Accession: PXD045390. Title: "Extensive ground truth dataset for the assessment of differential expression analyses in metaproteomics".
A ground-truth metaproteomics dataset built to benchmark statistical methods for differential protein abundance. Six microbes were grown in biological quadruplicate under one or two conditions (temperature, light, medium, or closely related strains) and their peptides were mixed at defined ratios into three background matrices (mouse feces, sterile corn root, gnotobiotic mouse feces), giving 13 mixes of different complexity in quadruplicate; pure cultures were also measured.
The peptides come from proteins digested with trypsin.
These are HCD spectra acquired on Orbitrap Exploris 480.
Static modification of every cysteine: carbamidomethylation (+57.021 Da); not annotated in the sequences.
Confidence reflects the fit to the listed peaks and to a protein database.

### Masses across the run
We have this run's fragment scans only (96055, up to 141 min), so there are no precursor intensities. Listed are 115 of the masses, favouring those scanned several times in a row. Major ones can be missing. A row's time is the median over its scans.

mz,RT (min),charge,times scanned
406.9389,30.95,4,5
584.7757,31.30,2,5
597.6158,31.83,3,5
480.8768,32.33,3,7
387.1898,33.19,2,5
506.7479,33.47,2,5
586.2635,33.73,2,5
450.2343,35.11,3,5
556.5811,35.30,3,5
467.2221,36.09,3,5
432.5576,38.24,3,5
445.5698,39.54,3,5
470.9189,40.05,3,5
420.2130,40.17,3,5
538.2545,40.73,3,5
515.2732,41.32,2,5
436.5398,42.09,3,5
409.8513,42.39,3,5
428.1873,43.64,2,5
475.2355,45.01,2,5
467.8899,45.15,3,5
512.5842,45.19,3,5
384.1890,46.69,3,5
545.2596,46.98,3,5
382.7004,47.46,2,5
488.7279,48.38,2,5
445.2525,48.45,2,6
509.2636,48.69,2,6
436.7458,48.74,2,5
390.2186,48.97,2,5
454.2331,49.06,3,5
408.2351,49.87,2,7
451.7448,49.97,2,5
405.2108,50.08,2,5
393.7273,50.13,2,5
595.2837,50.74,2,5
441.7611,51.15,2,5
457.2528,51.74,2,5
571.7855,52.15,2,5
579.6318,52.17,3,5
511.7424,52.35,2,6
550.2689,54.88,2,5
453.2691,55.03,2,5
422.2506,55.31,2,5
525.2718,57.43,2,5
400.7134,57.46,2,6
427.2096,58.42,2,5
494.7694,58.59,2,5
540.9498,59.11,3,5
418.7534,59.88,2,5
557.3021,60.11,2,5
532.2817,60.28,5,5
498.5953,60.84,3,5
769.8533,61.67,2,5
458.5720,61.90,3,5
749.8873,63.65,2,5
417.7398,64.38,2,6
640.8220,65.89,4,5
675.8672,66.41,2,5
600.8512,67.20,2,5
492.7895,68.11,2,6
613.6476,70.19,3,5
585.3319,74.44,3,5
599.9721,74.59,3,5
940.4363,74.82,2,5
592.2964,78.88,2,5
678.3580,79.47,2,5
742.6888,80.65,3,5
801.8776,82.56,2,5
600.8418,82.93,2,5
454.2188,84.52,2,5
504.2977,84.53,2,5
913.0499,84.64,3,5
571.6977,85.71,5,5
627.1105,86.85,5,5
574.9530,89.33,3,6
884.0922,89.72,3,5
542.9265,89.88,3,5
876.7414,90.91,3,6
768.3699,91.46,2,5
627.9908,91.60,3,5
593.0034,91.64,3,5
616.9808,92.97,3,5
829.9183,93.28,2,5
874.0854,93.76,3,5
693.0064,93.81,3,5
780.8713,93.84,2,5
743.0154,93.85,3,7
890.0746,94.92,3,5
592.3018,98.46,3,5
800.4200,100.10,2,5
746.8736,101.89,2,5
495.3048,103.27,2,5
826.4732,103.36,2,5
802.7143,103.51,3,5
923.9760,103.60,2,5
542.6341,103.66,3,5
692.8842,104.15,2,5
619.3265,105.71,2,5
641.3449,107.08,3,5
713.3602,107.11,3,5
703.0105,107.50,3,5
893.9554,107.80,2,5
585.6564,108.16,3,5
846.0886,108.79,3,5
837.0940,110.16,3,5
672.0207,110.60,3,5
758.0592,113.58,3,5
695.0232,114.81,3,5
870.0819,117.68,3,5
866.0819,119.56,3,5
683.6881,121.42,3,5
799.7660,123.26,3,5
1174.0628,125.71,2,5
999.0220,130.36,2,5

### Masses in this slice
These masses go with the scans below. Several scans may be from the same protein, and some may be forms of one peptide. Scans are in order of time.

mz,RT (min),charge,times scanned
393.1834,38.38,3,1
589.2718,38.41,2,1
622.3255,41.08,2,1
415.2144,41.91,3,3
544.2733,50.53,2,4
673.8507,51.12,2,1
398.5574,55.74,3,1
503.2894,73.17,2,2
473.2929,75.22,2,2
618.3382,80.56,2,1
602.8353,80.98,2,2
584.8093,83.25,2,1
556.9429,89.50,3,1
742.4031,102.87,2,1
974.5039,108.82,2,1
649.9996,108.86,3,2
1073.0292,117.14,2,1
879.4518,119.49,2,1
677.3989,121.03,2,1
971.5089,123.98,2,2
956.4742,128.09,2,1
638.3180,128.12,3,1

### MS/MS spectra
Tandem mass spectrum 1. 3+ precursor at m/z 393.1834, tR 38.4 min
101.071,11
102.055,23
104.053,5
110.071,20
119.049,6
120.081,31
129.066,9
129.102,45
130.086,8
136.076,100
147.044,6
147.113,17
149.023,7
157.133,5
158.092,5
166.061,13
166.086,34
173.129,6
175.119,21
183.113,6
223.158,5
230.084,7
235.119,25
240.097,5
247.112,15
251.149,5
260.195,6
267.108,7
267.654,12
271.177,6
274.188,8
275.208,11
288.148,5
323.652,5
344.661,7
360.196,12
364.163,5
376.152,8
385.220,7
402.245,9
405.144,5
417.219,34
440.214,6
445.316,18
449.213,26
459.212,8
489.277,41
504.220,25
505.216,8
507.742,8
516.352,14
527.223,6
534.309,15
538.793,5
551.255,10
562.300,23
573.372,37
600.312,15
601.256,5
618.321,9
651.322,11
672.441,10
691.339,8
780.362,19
Assigned peaks:
- y1 +R, 175.119
- y3 +GQ, 360.196
- y4 +G, 417.219
- y6 +FS, 651.322
- y7 +E, 780.362
- y8++ +H, 459.212
- y9++ +P, 507.742
- b4, 527.223
- y1-NH3, 158.092
- internal PHE, 364.163
- immonium Q, 101.071
- immonium E, 102.055
- immonium H, 110.071
- immonium F, 120.081
- immonium Y, 136.076
First choice: YPHEFSGGQR
Probability correct: 99%
From: ATP-binding component of ABC transporter (RL0188, Q1MMX5, Rhizobium johnstonii)
Probably co-isolated: VM[Oxidation]EQVGAGIKK, charge 3, m/z 392.55; its peaks: y1 147.113, b2 247.112, y2 275.208, b3 376.152, y4 445.316, y5 516.352, y6 573.372, y7 672.441

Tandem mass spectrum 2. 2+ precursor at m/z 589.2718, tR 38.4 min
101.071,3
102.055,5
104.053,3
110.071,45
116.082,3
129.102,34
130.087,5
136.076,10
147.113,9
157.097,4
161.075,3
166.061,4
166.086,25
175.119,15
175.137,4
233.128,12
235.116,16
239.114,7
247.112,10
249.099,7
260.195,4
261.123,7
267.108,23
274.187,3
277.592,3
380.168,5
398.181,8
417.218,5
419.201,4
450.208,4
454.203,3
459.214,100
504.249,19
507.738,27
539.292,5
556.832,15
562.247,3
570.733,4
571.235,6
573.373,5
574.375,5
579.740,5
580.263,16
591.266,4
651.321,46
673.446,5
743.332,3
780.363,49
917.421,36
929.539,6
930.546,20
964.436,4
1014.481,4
Same neutral mass as scan 1, at another charge and at about the same time. Recurring here: that scan's y1, y4, y6, y7, y8++ and y9++.
Assigned peaks:
- y1 +R, 175.119
- y4 +GGQ, 417.218
- y5 +S, 504.249
- y6 +F, 651.321
- y7 +E, 780.363
- y8 +H, 917.421
- y8++, 459.214
- y9 +P, 1014.481
- y9++, 507.738
- b2 +YP, 261.123
- b3 +H, 398.181
- y8-H2O++, 450.208
- b3-H2O, 380.168
- a2, 233.128
- precursor-H2O++, 580.263
- internal PH, 235.116
- internal HE-CO, 239.114
- internal HE-H2O, 249.099
- internal HE, 267.108
- immonium Q, 101.071
- immonium E, 102.055
- immonium H, 110.071
- immonium Y, 136.076
First choice: YPHEFSGGQR
Probability correct: 99%
From: ATP-binding component of ABC transporter (RL0188, Q1MMX5, Rhizobium johnstonii)

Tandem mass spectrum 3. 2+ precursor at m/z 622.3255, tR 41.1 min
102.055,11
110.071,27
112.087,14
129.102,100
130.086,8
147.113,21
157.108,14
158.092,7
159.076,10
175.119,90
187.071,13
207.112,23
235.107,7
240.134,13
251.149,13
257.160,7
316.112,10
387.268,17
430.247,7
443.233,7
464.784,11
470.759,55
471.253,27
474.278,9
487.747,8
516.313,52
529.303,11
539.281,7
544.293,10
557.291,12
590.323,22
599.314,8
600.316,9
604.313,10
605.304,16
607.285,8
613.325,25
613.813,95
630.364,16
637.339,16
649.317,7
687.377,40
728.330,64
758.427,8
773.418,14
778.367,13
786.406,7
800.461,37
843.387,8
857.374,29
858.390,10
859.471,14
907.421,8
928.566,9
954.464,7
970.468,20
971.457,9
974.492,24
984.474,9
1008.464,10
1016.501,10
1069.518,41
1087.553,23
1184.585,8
Assigned peaks:
- y1 +R, 175.119
- y3 +LV, 387.268
- y4 +E, 516.313
- y7 +AAD, 773.418
- y9 +NE, 1016.501
- y10 +A, 1087.553
- b7, 728.330
- b8 +E, 857.374
- b9 +L, 970.468
- b10 +V, 1069.518
- y1-H2O, 157.108
- y1-NH3, 158.092
- y2-NH3, 257.160
- precursor-H2O++, 613.325
- precursor-NH3++, 613.813
- immonium E, 102.055
- immonium R-NH3, 112.087
First choice: RANEAADELVR
Probability correct: 99%
From: Transmembrane beta (1-->2) glucan biosynthesis protein (ndvB, Q1MAB2, Rhizobium johnstonii)
Probably co-isolated: DAEKLAQNNIK, charge 2, m/z 622.33; its peaks: y1 147.113, b2 187.071, b3 316.112, b5 557.291, y6 687.377, y7 800.461, b9 984.474

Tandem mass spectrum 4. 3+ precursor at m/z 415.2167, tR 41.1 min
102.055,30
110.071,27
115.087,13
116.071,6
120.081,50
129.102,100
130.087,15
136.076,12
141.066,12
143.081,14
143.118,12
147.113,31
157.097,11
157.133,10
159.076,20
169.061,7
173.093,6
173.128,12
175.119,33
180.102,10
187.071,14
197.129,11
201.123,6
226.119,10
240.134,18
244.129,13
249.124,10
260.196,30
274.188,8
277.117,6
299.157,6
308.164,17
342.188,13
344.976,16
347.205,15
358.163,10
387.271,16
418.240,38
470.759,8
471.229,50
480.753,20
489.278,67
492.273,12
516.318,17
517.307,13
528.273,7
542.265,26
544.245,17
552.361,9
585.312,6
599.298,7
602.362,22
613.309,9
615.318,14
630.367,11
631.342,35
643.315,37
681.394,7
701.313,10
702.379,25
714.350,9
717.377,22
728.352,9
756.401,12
Same neutral mass as scan 3, in a different charge state and at about the same time. The peaks in common include that scan's y1, y3 and y4.
Assigned peaks:
- y1 +R, 175.119
- y2 +V, 274.188
- y3 +L, 387.271
- y4 +E, 516.318
- y5 +D, 631.342
- y6 +A, 702.379
- b3 +RAN, 342.188
- b4 +E, 471.229
- b5 +A, 542.265
- b6 +A, 613.309
- y7-NH3, 756.401
- a6, 585.312
- internal DEL, 358.163
- immonium E, 102.055
First choice: RANEAADELVR
Probability correct: 99%
From: Transmembrane beta (1-->2) glucan biosynthesis protein (ndvB, Q1MAB2, Rhizobium johnstonii)

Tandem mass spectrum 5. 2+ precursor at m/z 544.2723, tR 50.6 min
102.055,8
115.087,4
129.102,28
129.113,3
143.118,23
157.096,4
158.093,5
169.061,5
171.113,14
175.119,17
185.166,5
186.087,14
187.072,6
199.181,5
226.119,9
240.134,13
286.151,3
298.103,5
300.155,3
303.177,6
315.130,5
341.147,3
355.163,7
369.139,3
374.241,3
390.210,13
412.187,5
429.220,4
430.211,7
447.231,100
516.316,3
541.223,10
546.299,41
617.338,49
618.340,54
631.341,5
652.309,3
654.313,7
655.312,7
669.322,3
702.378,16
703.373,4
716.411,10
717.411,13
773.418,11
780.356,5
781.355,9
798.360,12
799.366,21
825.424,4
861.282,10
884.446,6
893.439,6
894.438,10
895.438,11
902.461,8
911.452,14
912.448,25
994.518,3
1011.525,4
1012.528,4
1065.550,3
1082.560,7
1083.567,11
Relative to scan 4, this peptide measures about 156.10 Da lighter. Shared peaks include that scan's y1, y4, y5 and y6. Moved by the same mass: scan 4's b3 to 186.087 (b2 here), b4 to 315.130 (b3 here).
Assigned peaks:
- y1 +R, 175.119
- y4 +ELV, 516.316
- y5 +D, 631.341
- y6 +A, 702.378
- y7 +A, 773.418
- y8 +E, 902.461
- b2 +AN, 186.087
- b3 +E, 315.130
- y8-H2O, 884.446
- b2-NH3, 169.061
- b3-NH3, 298.103
- b4-NH3, 369.139
- a2, 158.093
- immonium E, 102.055
- immonium R, 129.113
First choice: ANEAADELVR
Probability correct: 90%
From: Transmembrane beta (1-->2) glucan biosynthesis protein (ndvB, Q1MAB2, Rhizobium johnstonii)
Probably co-isolated: EKPQEGEIVAVGSGAR, charge 3, m/z 542.95; its peaks: y3 303.177, y4 390.210, y5 447.231, y6 546.299, y7 617.338, b6 669.322, b7 798.360, b8 911.452

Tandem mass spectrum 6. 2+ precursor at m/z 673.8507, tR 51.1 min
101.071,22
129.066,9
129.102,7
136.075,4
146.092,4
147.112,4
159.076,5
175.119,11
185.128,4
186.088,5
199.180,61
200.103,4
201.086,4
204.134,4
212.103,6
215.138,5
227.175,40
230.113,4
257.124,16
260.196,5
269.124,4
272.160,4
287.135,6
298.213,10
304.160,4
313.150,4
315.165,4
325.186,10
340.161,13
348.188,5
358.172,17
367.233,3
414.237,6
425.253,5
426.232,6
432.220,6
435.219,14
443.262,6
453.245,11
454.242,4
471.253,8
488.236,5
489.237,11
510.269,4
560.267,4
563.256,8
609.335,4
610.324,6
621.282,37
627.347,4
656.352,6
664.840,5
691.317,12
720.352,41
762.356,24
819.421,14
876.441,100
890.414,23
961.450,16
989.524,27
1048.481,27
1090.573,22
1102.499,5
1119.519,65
Assigned peaks:
- y1 +K, 147.112
- y2 +G, 204.134
- y4 +GS, 348.188
- y5 +S, 435.219
- y7 +GE, 621.282
- y8 +V, 720.352
- y9 +V, 819.421
- y10 +G, 876.441
- y11 +L, 989.524
- y12 +T, 1090.573
- b2 +AG, 129.066
- b3 +Q, 257.124
- b4 +T, 358.172
- b5 +L, 471.253
- b7 +GV, 627.347
- y1-H2O, 129.102
- b4-H2O, 340.161
- b5-H2O, 453.245
- b6-H2O, 510.269
- b7-H2O, 609.335
- b7-NH3, 610.324
- a2, 101.071
- a5, 443.262
- precursor-H2O++, 664.840
- internal GQ, 186.088
- internal QT-H2O, 212.103
- internal TL, 215.138
- internal QT, 230.113
- internal GQT-H2O, 269.124
- internal TLG, 272.160
- internal GQT, 287.135
First choice: AGQTLGVVGESGSGK
Probability correct: 99%
From: ATP-binding component of ABC transporter (RL0188, Q1MMX5, Rhizobium johnstonii)
Probably co-isolated: IIASAQAQMQER, charge 2, m/z 673.35; its peaks: y1 175.119, b2 227.175, b3 298.213, y2 304.160, y3 432.220, y4 563.256, y5 691.317, y6 762.356, y7 890.414, y8 961.450, y9 1048.481, y10 1119.519

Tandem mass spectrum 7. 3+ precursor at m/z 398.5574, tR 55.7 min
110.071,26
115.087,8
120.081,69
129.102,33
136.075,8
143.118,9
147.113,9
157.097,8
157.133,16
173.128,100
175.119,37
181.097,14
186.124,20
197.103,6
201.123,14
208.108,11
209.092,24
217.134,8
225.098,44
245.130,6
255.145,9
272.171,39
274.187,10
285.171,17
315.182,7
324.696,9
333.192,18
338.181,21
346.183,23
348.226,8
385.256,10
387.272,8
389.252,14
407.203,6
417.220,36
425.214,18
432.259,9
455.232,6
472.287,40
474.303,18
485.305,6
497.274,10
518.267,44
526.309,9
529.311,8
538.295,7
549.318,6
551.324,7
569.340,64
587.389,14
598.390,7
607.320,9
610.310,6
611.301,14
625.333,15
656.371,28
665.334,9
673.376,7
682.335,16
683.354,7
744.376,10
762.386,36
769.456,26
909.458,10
Assigned peaks:
- y1 +R, 175.119
- y2 +P, 272.171
- y3 +L, 385.256
- y4 +S, 472.287
- y5 +P, 569.340
- y5++, 285.171
- y6 +S, 656.371
- y7 +L, 769.456
- y9++ +SH, 497.274
- b2 +SI, 201.123
- b4 +SH, 425.214
- b5 +L, 538.295
- b6 +S, 625.333
- y2-NH3, 255.145
- y5-H2O, 551.324
- b4-H2O, 407.203
- b6-H2O, 607.320
- a2, 173.128
- internal SH-CO, 197.103
- internal SH, 225.098
- internal ISH, 338.181
- immonium H, 110.071
First choice: SISHLSPSLPR
Probability correct: 99%
From: Transmembrane beta (1-->2) glucan biosynthesis protein (ndvB, Q1MAB2, Rhizobium johnstonii)
Probably co-isolated: VGKFPFTANGR, charge 3, m/z 398.55; its peaks: b2 157.097, y3 346.183, y4 417.220, b4 432.259, y5 518.267, b5 529.311, y6 665.334, y7 762.386, y8 909.458

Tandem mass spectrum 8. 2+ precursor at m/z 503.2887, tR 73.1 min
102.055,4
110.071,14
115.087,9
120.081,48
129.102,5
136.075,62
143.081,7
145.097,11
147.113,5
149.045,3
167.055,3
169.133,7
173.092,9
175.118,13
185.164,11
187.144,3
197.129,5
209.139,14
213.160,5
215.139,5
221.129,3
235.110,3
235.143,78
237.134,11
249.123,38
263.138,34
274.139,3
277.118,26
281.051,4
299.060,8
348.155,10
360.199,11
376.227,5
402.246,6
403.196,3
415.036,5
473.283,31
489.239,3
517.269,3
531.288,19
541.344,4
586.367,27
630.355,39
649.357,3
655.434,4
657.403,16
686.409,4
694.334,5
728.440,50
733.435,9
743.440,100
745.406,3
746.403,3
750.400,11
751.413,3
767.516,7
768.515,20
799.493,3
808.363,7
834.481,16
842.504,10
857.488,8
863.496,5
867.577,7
Assigned peaks:
- y1 +R, 175.118
- y3 +NL, 402.246
- y4 +E, 531.288
- y5 +V, 630.355
- y6 +L, 743.440
- y7 +V, 842.504
- b2 +YV, 263.138
- b3 +L, 376.227
- a2, 235.143
- internal VL-CO, 185.164
- internal VL, 213.160
- immonium E, 102.055
- immonium Y, 136.075
First choice: YVLVENLR
Probability correct: 99%
From: Transmembrane beta (1-->2) glucan biosynthesis protein (ndvB, Q1MAB2, Rhizobium johnstonii)
Probably co-isolated: FEAAILNAR, charge 2, m/z 502.78; its peaks: b2 277.118, b3 348.155, y3 360.199, y4 473.283, y5 586.367, y6 657.403, y7 728.440, y8 857.488

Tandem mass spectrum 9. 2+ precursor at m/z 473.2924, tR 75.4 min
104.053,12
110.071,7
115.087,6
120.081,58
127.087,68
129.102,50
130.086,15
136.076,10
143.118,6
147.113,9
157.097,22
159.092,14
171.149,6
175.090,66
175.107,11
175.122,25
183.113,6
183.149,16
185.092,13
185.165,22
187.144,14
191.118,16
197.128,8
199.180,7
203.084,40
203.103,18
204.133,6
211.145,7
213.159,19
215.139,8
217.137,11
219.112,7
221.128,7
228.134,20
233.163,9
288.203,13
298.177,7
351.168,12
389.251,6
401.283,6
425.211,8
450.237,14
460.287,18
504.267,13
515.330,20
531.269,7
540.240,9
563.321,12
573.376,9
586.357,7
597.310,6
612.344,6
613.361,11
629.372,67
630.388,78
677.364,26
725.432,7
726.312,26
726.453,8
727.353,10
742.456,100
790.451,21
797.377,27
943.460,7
Assigned peaks:
- y1 +R, 175.122
- y3 +LT, 389.251
- y4 +A, 460.287
- y5 +L, 573.376
- y6 +G, 630.388
- b2 +TT, 203.103
- y6-NH3, 613.361
- y7-NH3, 726.453
- b2-H2O, 185.092
- b3-H2O, 298.177
- a2, 175.107
First choice: TTLGLALTR
Probability correct: 99%
From: ATP-binding component of ABC transporter (RL0188, Q1MMX5, Rhizobium johnstonii)
Probably co-isolated: GVLNLVM[Oxidation]GK, charge 2, m/z 473.77; its peaks: y1 147.113, b2 157.097, y2 204.133, y3 351.168, y4 450.237, y5 563.321, y6 677.364, y7 790.451

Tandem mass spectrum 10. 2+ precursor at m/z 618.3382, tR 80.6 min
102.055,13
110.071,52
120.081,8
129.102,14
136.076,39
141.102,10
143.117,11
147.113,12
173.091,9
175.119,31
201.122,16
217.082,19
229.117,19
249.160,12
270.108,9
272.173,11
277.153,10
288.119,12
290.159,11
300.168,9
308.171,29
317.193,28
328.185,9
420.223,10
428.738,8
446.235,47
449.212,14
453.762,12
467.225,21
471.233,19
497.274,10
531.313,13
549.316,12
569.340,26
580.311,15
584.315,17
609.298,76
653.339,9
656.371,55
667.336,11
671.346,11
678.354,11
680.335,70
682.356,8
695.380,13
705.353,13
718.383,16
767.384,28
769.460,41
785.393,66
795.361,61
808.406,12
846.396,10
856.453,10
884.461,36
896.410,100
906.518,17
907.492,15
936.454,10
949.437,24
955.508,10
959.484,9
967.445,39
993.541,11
Compared with scan 7, the neutral mass is about 42.01 Da heavier. Shared peaks include that scan's y1, y2, y5, y6, y7 and y9++. Moved by the same mass: scan 7's b4 to 467.225, b5 to 580.311, b6 to 667.336.
Assigned peaks:
- y1 +R, 175.119
- y2 +P, 272.173
- y5 +PSL, 569.340
- y6 +S, 656.371
- y7 +L, 769.460
- y8 +H, 906.518
- y8++, 453.762
- y9 +S, 993.541
- y9++, 497.274
- b4, 467.225
- b5 +L, 580.311
- b6 +S, 667.336
- b4-H2O, 449.212
- a1, 102.055
- immonium H, 110.071
First choice: [Acetyl]-SISHLSPSLPR
Probability correct: 99%
From: Transmembrane beta (1-->2) glucan biosynthesis protein (ndvB, Q1MAB2, Rhizobium johnstonii)
Probably co-isolated: GLHYLSNVATDAYEAAR, charge 3, m/z 617.64; its peaks: b3 308.171, y3 317.193, y4 446.235, b4 471.233, b5 584.315, y5 609.298, b6 671.346, y6 680.335, b7 785.393, y7 795.361, b8 884.461, y8 896.410, y9 967.445

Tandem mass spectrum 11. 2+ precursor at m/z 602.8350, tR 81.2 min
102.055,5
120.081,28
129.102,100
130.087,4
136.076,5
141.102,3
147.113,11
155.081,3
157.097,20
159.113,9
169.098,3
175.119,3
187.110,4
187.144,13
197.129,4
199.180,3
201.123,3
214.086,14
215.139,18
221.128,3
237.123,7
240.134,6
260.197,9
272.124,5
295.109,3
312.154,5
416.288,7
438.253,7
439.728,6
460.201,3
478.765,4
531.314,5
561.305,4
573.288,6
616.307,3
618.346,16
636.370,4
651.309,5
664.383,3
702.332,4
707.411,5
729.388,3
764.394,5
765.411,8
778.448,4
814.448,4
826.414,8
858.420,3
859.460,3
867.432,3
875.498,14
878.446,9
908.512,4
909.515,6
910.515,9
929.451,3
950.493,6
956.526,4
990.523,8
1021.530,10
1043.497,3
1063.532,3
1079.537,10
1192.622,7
Assigned peaks:
- y1 +K, 147.113
- y2 +L, 260.197
- y6, 636.370
- y7 +A, 707.411
- y8 +A, 778.448
- y9 +P, 875.498
- y9++, 438.253
- y10 +D, 990.523
- b2 +LT, 215.139
- y1-H2O, 129.102
- y1-NH3, 130.087
- b2-H2O, 197.129
- b3-H2O, 312.154
- b9-H2O, 764.394
- a2, 187.144
- internal PAA, 240.134
- immonium Y, 136.076
First choice: LTDPAAAAAYLK
Probability correct: 99%
From: Transmembrane beta (1-->2) glucan biosynthesis protein (ndvB, Q1MAB2, Rhizobium johnstonii)

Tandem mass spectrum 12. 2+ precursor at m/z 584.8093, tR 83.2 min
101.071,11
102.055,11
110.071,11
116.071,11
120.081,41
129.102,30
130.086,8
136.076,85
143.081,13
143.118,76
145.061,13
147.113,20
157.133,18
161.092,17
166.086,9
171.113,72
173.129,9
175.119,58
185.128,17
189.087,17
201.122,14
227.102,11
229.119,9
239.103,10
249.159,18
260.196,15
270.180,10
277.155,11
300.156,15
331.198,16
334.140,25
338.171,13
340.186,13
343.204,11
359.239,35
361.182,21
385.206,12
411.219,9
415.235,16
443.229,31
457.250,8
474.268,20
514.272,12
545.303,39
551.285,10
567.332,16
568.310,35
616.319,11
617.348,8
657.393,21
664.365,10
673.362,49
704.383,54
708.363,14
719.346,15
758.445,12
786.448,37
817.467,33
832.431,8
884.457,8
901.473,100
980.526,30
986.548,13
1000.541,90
Assigned peaks:
- y1 +K, 147.113
- y2 +I, 260.196
- y5 +IED, 617.348
- y6 +S, 704.383
- y7 +L, 817.467
- y8 +Y, 980.526
- b2 +ST, 189.087
- y1-H2O, 129.102
- y1-NH3, 130.086
- b3-H2O, 334.140
- a2, 161.092
- immonium E, 102.055
- immonium Y, 136.076
First choice: STYLSIEDIK
Probability correct: 99%
From: Transmembrane beta (1-->2) glucan biosynthesis protein (ndvB, Q1MAB2, Rhizobium johnstonii)

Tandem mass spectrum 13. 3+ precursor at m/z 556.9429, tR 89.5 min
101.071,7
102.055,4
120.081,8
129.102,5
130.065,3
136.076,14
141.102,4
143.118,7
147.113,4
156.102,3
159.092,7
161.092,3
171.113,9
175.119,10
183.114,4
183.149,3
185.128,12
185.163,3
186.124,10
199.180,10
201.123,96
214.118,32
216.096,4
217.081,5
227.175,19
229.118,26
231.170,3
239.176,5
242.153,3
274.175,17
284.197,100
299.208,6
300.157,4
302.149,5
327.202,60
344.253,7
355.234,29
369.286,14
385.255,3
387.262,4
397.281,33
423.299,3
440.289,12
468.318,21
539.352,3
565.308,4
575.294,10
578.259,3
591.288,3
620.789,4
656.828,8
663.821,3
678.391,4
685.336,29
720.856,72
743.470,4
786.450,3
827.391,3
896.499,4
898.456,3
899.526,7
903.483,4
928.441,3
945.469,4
Assigned peaks:
- y1 +R, 175.119
- y3 +PL, 385.255
- y9++, 575.294
- y10++ +Y, 656.828
- y11++ +G, 685.336
- y12++ +A, 720.856
- b2 +DI, 229.118
- b3 +A, 300.157
- y7-NH3, 898.456
- a2, 201.123
- immonium E, 102.055
- immonium F, 120.081
- immonium Y, 136.076
First choice: DIAGYSFNEMRPLR
Probability correct: 90%
From: ATP-binding component of ABC transporter (RL0188, Q1MMX5, Rhizobium johnstonii)

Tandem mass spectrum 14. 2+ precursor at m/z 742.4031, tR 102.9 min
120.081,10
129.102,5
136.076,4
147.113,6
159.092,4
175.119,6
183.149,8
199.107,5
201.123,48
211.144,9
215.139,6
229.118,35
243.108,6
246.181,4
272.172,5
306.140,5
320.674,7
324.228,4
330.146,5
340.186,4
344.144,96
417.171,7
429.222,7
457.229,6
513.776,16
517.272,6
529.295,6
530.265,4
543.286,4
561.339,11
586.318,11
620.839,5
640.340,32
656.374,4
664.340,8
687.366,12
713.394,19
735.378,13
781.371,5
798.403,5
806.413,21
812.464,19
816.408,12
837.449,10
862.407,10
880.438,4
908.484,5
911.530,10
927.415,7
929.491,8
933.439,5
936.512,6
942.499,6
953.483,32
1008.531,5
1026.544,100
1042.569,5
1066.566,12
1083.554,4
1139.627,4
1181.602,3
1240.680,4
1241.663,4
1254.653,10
Assigned peaks:
- y1 +R, 175.119
- y2 +P, 272.172
- y6, 656.374
- y7 +G, 713.394
- y8 +V, 812.464
- y9 +V, 911.530
- y10 +M, 1042.569
- y12 +PT, 1240.680
- y12++, 620.839
- b3 +ELP, 340.186
- a2, 215.139
First choice: ELPTMVVGGVEVPR with an M+1 precursor
Probability correct: 90%
From: Transmembrane beta (1-->2) glucan biosynthesis protein (ndvB, Q1MAB2, Rhizobium johnstonii)

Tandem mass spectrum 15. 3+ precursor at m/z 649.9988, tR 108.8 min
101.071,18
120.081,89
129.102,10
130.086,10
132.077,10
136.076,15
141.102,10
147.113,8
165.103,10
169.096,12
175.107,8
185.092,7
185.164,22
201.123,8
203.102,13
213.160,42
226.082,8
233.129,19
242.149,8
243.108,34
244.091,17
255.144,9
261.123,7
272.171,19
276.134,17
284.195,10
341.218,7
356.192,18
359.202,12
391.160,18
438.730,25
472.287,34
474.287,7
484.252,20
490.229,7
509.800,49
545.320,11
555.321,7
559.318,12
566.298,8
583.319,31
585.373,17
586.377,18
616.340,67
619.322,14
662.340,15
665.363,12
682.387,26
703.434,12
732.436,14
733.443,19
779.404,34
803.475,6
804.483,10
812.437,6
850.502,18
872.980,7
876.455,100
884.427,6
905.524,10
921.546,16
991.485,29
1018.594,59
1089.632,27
Assigned peaks:
- y2 +PR, 272.171
- y3 +S, 359.202
- y4 +L, 472.287
- y5 +S, 559.318
- y6 +G, 616.340
- y7 +Y, 779.404
- y8 +P, 876.455
- y8++, 438.730
- y9 +D, 991.485
- b2 +NQ, 243.108
- b3 +L, 356.192
- b4 +Q, 484.252
- b5 +V, 583.319
- b6 +V, 682.387
- y2-NH3, 255.144
- b2-NH3, 226.082
- b5-NH3, 566.298
- b6-NH3, 665.363
- a5, 555.321
- internal SP, 185.092
- internal SL, 201.123
- internal PY-CO, 233.129
- internal QL, 242.149
- internal QD, 244.091
- internal PY, 261.123
- internal FQ, 276.134
- internal LQV, 341.218
- internal FQD, 391.160
- internal VFQD, 490.229
- immonium Q, 101.071
- immonium F, 120.081
- immonium Y, 136.076
First choice: NQLQVVFQDPYGSLSPR
Probability correct: 99%
From: ATP-binding component of ABC transporter (RL0188, Q1MMX5, Rhizobium johnstonii)

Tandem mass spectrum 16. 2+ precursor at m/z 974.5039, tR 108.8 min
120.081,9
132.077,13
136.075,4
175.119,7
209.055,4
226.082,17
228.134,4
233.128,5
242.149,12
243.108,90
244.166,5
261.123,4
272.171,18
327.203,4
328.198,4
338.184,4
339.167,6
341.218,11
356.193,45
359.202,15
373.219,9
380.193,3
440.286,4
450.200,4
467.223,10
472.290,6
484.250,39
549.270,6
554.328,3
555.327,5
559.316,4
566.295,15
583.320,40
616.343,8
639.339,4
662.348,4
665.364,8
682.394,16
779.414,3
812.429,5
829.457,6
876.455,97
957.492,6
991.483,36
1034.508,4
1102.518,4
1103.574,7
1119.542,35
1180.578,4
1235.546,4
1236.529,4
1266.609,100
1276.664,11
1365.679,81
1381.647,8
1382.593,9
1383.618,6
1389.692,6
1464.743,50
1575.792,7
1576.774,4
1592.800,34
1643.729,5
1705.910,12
The same neutral mass as scan 15, at another charge and at about the same time. Recurring here: that scan's y2, y3, y4, y5, y6, y7, y8 and y9.
Assigned peaks:
- y1 +R, 175.119
- y2 +P, 272.171
- y3 +S, 359.202
- y4 +L, 472.290
- y5 +S, 559.316
- y6 +G, 616.343
- y7 +Y, 779.414
- y8 +P, 876.455
- y9 +D, 991.483
- y10 +Q, 1119.542
- y11 +F, 1266.609
- y12 +V, 1365.679
- y13 +V, 1464.743
- y14 +Q, 1592.800
- y15 +L, 1705.910
- b2 +NQ, 243.108
- b3 +L, 356.193
- b4 +Q, 484.250
- b5 +V, 583.320
- b6 +V, 682.394
- b7 +F, 829.457
- b12, 1389.692
- y10-NH3, 1102.518
- y14-NH3, 1575.792
- b2-NH3, 226.082
- b3-H2O, 338.184
- b3-NH3, 339.167
- b4-NH3, 467.223
- b5-NH3, 566.295
- b6-NH3, 665.364
- b7-NH3, 812.429
- a3, 328.198
- a5, 555.327
- internal QV, 228.134
- internal PY-CO, 233.128
- internal QL, 242.149
- internal PY, 261.123
- internal QVV, 327.203
- internal LQV, 341.218
- internal LQVV, 440.286
- immonium F, 120.081
- immonium Y, 136.075
First choice: NQLQVVFQDPYGSLSPR
Probability correct: 99%
From: ATP-binding component of ABC transporter (RL0188, Q1MMX5, Rhizobium johnstonii)

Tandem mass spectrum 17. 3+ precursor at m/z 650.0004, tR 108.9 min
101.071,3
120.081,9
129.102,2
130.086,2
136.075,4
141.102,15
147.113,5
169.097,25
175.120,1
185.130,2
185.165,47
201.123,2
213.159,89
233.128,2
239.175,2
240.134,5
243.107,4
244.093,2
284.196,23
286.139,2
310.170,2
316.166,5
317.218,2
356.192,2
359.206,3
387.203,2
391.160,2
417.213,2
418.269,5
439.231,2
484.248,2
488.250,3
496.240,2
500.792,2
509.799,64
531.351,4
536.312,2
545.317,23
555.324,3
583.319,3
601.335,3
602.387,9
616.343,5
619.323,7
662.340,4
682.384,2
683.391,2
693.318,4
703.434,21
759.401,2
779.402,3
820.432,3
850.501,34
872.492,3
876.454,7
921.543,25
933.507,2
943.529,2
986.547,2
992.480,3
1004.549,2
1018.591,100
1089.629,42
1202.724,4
The same precursor as scan 15 and at about the same time. Shared peaks include scan 15's b3, b4, b5, b6, y3, y6, y7 and y8.
Assigned peaks:
- y1 +R, 175.120
- y3 +SP, 359.206
- y6 +GSL, 616.343
- y7 +Y, 779.402
- y8 +P, 876.454
- y9++ +D, 496.240
- b2 +NQ, 243.107
- b3 +L, 356.192
- b4 +Q, 484.248
- b5 +V, 583.319
- b6 +V, 682.384
- a5, 555.324
- immonium Q, 101.071
- immonium F, 120.081
- immonium Y, 136.075
First choice: NQLQVVFQDPYGSLSPR
Probability correct: 90%
From: ATP-binding component of ABC transporter (RL0188, Q1MMX5, Rhizobium johnstonii)

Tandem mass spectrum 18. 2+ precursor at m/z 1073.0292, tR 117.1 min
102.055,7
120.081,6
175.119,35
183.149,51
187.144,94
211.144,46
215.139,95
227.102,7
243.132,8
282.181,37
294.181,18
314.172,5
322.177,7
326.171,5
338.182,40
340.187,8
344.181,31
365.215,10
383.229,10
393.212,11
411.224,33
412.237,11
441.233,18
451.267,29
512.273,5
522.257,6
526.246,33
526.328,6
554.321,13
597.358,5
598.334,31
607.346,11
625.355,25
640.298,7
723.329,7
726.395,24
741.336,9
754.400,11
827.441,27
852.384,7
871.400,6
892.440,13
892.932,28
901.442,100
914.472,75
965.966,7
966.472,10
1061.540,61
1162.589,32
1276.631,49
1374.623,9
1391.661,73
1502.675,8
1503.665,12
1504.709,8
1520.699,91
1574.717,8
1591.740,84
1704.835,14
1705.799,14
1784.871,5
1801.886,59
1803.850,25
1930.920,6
Assigned peaks:
- y1 +R, 175.119
- y2 +Y, 338.182
- y3 +L, 451.267
- y4 +F, 598.334
- y5 +Q, 726.395
- y6 +T, 827.441
- y7 +S, 914.472
- y8 +F, 1061.540
- y9 +T, 1162.589
- y10 +N, 1276.631
- y11 +D, 1391.661
- y12 +E, 1520.699
- y13 +A, 1591.740
- y14 +L, 1704.835
- y15 +P, 1801.886
- y15++, 901.442
- y16 +E, 1930.920
- y16++, 965.966
- b2 +TL, 215.139
- b3 +E, 344.181
- b4 +P, 441.233
- b5 +L, 554.321
- b6 +A, 625.355
- b7 +E, 754.400
- y11-NH3, 1374.623
- y12-NH3, 1503.665
- y13-NH3, 1574.717
- y15-H2O++, 892.440
- y15-NH3++, 892.932
- b3-H2O, 326.171
- b6-H2O, 607.346
- a2, 187.144
- a6, 597.358
- internal PL-CO, 183.149
- internal PL, 211.144
- internal EP, 227.102
- internal LE, 243.132
- internal PLA, 282.181
- internal LAE, 314.172
- internal LEP-H2O, 322.177
- internal LEP, 340.187
- internal EPLA, 411.224
- internal PLAEDN, 640.298
- immonium E, 102.055
- immonium F, 120.081
- y16++ 13C, 966.472
First choice: TLEPLAEDNTFSTQFLYR
Probability correct: 99%
From: Transmembrane beta (1-->2) glucan biosynthesis protein (ndvB, Q1MAB2, Rhizobium johnstonii)

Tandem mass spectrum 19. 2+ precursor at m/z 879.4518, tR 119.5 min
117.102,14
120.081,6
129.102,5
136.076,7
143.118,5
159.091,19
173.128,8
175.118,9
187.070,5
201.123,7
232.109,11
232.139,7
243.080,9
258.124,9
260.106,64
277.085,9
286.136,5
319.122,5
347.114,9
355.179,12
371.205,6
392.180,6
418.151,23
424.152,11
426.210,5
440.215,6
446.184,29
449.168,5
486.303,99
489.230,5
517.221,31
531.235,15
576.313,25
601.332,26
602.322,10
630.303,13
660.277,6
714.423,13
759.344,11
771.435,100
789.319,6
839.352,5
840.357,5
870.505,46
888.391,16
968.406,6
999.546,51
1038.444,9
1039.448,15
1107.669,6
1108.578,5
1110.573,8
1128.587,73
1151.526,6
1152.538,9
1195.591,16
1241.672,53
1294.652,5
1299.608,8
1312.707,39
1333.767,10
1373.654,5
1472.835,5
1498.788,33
Assigned peaks:
- y1 +R, 175.118
- y4 +PLT, 486.303
- y5 +D, 601.332
- y7 +GL, 771.435
- y8 +V, 870.505
- y9 +E, 999.546
- y10 +E, 1128.587
- y11 +L, 1241.672
- y12 +A, 1312.707
- y13 +W, 1498.788
- b2 +VC, 260.106
- b3 +W, 446.184
- b4 +A, 517.221
- b5 +L, 630.303
- b6 +E, 759.344
- b7 +E, 888.391
- y10-H2O, 1110.573
- a2, 232.109
- a4, 489.230
- internal WA, 258.124
- internal CW-CO, 319.122
- internal CW, 347.114
- internal WAL, 371.205
- internal CWA, 418.151
- internal CWAL, 531.235
- immonium W, 159.091
First choice: VCWALEEVGLDPLTR
Probability correct: 99%
From: ATP-binding component of ABC transporter (RL0188, Q1MMX5, Rhizobium johnstonii)

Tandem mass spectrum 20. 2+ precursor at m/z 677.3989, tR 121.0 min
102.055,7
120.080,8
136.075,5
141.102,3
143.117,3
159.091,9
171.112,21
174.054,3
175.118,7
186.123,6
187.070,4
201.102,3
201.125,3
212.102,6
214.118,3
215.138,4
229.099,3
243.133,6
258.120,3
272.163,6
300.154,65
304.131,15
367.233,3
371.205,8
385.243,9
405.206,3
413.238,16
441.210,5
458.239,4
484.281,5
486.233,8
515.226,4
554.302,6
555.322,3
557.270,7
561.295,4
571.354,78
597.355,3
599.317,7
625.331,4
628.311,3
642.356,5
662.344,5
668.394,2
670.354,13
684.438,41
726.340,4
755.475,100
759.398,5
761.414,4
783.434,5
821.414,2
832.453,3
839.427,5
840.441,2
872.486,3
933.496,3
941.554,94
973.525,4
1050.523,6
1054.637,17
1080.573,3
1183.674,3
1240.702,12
Assigned peaks:
- y1 +R, 175.118
- y5, 571.354
- y6 +L, 684.438
- y7 +A, 755.475
- y8 +W, 941.554
- y9 +L, 1054.637
- y10 +E, 1183.674
- y11 +G, 1240.702
- b2 +IG, 171.112
- b3 +E, 300.154
- b4 +L, 413.238
- b5 +W, 599.317
- b6 +A, 670.354
- b7 +L, 783.434
- a2, 143.117
- a4, 385.243
- a6, 642.356
- precursor-H2O++, 668.394
- internal GE, 187.070
- internal EL-CO, 215.138
- internal EL, 243.133
- internal WA, 258.120
- internal LWA, 371.205
- internal GELW, 486.233
- immonium E, 102.055
- immonium W, 159.091
First choice: IGELWALPSLVR
Probability correct: 99%
From: Transmembrane beta (1-->2) glucan biosynthesis protein (ndvB, Q1MAB2, Rhizobium johnstonii)
Probably co-isolated: NVTASIPLGVFTAVTGVSGGGK, charge 3, m/z 678.04; its peaks: b2 214.118, y5 405.206, y7 561.295, y8 662.344, y9 761.414, y10 832.453, y11 933.496

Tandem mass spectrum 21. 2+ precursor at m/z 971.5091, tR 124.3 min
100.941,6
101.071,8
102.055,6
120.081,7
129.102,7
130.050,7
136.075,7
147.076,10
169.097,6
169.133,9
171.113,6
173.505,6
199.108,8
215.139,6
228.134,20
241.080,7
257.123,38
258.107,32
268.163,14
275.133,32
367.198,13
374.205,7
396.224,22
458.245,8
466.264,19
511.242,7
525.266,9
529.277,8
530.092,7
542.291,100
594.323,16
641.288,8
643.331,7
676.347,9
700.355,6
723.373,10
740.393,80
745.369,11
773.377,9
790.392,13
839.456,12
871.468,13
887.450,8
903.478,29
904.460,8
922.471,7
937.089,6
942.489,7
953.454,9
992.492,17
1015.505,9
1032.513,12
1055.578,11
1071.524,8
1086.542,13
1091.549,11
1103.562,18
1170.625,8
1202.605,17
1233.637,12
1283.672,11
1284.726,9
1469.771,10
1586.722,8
Assigned peaks:
- y1 +Q, 147.076
- y2 +Q, 275.133
- y3 +V, 374.205
- y5 +PA, 542.291
- y6 +T, 643.331
- y7 +P, 740.393
- y8 +V, 839.456
- b5, 458.245
- b6 +A, 529.277
- b7 +F, 676.347
- b8 +N, 790.392
- b9 +I, 903.478
- b10 +E, 1032.513
- b11 +A, 1103.562
- b12 +V, 1202.605
- y1-NH3, 130.050
- y2-H2O, 257.123
- y2-NH3, 258.107
- y5-NH3, 525.266
- y7-NH3, 723.373
- b8-NH3, 773.377
- b10-NH3, 1015.505
- b11-NH3, 1086.542
- internal PA, 169.097
- internal AV, 171.113
- internal PT, 199.108
- internal NI, 228.134
- internal AVP, 268.163
- internal PTPA, 367.198
- internal PAVQ, 396.224
- internal PTPAV, 466.264
- internal PTPAVQ, 594.323
- immonium Q, 101.071
- immonium E, 102.055
- immonium F, 120.081
First choice: ALMAAAFNIEAVPTPAVQQ
Probability correct: 99%
From: ATP-binding component of ABC transporter (RL0188, Q1MMX5, Rhizobium johnstonii)

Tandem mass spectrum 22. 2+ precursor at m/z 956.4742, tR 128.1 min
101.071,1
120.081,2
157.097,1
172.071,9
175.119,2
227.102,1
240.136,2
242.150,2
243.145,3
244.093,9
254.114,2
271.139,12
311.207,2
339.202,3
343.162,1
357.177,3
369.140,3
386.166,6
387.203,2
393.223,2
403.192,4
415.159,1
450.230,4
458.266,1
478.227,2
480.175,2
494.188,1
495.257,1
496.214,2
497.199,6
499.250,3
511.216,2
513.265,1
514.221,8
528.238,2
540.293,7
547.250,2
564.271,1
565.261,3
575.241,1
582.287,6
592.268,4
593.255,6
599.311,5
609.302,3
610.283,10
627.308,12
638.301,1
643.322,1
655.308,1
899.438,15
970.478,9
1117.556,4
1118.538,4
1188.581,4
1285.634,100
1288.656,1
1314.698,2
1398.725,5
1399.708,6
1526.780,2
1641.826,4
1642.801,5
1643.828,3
Assigned peaks:
- y1 +R, 175.119
- y3 +FA, 393.223
- y4 +F, 540.293
- y7 +PFD, 899.438
- y8 +A, 970.478
- y9 +F, 1117.556
- y10 +A, 1188.581
- y11 +P, 1285.634
- y11++, 643.322
- y12 +L, 1398.725
- y13 +Q, 1526.780
- b2 +NG, 172.071
- b3 +V, 271.139
- b4 +D, 386.166
- b5 +Q, 514.221
- b6 +L, 627.308
- b3-NH3, 254.114
- b4-NH3, 369.140
- b5-H2O, 496.214
- b5-NH3, 497.199
- b6-H2O, 609.302
- b6-NH3, 610.283
- a3, 243.145
- a6, 599.311
- internal GV, 157.097
- internal QL, 242.150
- internal DQ, 244.093
- internal QLP, 339.202
- internal VDQ, 343.162
- internal DQL, 357.177
- internal PAFA, 387.203
- immonium Q, 101.071
- immonium F, 120.081
First choice: NGVDQLPAFAPFDFFAR
Probability correct: 99%
From: Transmembrane beta (1-->2) glucan biosynthesis protein (ndvB, Q1MAB2, Rhizobium johnstonii)

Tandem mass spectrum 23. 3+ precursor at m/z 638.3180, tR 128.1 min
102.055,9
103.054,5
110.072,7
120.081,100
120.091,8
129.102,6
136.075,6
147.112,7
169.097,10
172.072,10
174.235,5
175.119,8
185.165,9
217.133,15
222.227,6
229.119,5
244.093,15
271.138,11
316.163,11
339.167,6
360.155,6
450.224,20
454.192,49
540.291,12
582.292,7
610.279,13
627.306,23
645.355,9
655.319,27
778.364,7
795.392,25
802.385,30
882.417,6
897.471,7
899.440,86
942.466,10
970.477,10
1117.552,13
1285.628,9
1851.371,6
Assigned peaks:
- y1 +R, 175.119
- y4 +FFA, 540.291
- y5 +D, 655.319
- y6 +F, 802.385
- y7 +P, 899.440
- y7++, 450.224
- y8 +A, 970.477
- y9 +F, 1117.552
- y11 +PA, 1285.628
- b2 +NG, 172.072
- b3 +V, 271.138
- b6 +DQL, 627.306
- b8 +PA, 795.392
- b9 +F, 942.466
- y7-NH3, 882.417
- b6-NH3, 610.279
- b8-NH3, 778.364
- internal PA, 169.097
- internal DQ, 244.093
- internal PAF, 316.163
- internal PFD, 360.155
- immonium F, 120.081
First choice: NGVDQLPAFAPFDFFAR with an M+1 precursor
Probability correct: 99%
From: Transmembrane beta (1-->2) glucan biosynthesis protein (ndvB, Q1MAB2, Rhizobium johnstonii)

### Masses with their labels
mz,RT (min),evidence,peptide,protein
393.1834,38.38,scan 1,YPHEFSGGQR,ATP-binding component of ABC transporter (Q1MMX5)
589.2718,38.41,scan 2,YPHEFSGGQR,ATP-binding component of ABC transporter (Q1MMX5)
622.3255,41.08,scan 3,RANEAADELVR,ndvB
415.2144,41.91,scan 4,RANEAADELVR,ndvB
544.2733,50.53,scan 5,ANEAADELVR,ndvB
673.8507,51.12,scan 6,AGQTLGVVGESGSGK,ATP-binding component of ABC transporter (Q1MMX5)
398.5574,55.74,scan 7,SISHLSPSLPR,ndvB
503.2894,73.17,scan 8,YVLVENLR,ndvB
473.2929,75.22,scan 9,TTLGLALTR,ATP-binding component of ABC transporter (Q1MMX5)
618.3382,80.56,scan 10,[Acetyl]-SISHLSPSLPR,ndvB
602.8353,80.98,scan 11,LTDPAAAAAYLK,ndvB
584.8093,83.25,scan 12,STYLSIEDIK,ndvB
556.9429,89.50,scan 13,DIAGYSFNEMRPLR,ATP-binding component of ABC transporter (Q1MMX5)
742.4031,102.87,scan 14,ELPTMVVGGVEVPR with an M+1 precursor,ndvB
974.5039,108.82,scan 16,NQLQVVFQDPYGSLSPR,ATP-binding component of ABC transporter (Q1MMX5)
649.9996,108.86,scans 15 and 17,NQLQVVFQDPYGSLSPR,ATP-binding component of ABC transporter (Q1MMX5)
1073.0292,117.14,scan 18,TLEPLAEDNTFSTQFLYR,ndvB
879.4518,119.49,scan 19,VCWALEEVGLDPLTR,ATP-binding component of ABC transporter (Q1MMX5)
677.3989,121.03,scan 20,IGELWALPSLVR,ndvB
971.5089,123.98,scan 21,ALMAAAFNIEAVPTPAVQQ,ATP-binding component of ABC transporter (Q1MMX5)
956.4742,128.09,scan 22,NGVDQLPAFAPFDFFAR,ndvB
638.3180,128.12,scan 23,NGVDQLPAFAPFDFFAR with an M+1 precursor,ndvB

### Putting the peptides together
- Scans 1, 2, 6, 9, 13, 15, 16, 17, 19 and 21: 7 peptides of ATP-binding component of ABC transporter (RL0188, Q1MMX5, Rhizobium johnstonii). These scans cover residues 314-337, 351-381, 408-422, 425-434 and 527-545 of its 545 residues.
- Scans 3, 4, 5, 7, 8, 10, 11, 12, 14, 18, 20, 22 and 23: 10 peptides of Transmembrane beta (1-->2) glucan biosynthesis protein (ndvB, Q1MAB2, Rhizobium johnstonii). These scans cover residues 2-12, 27-36, 45-61, 118-131, 167-186 and 201-241 of its 2839 residues.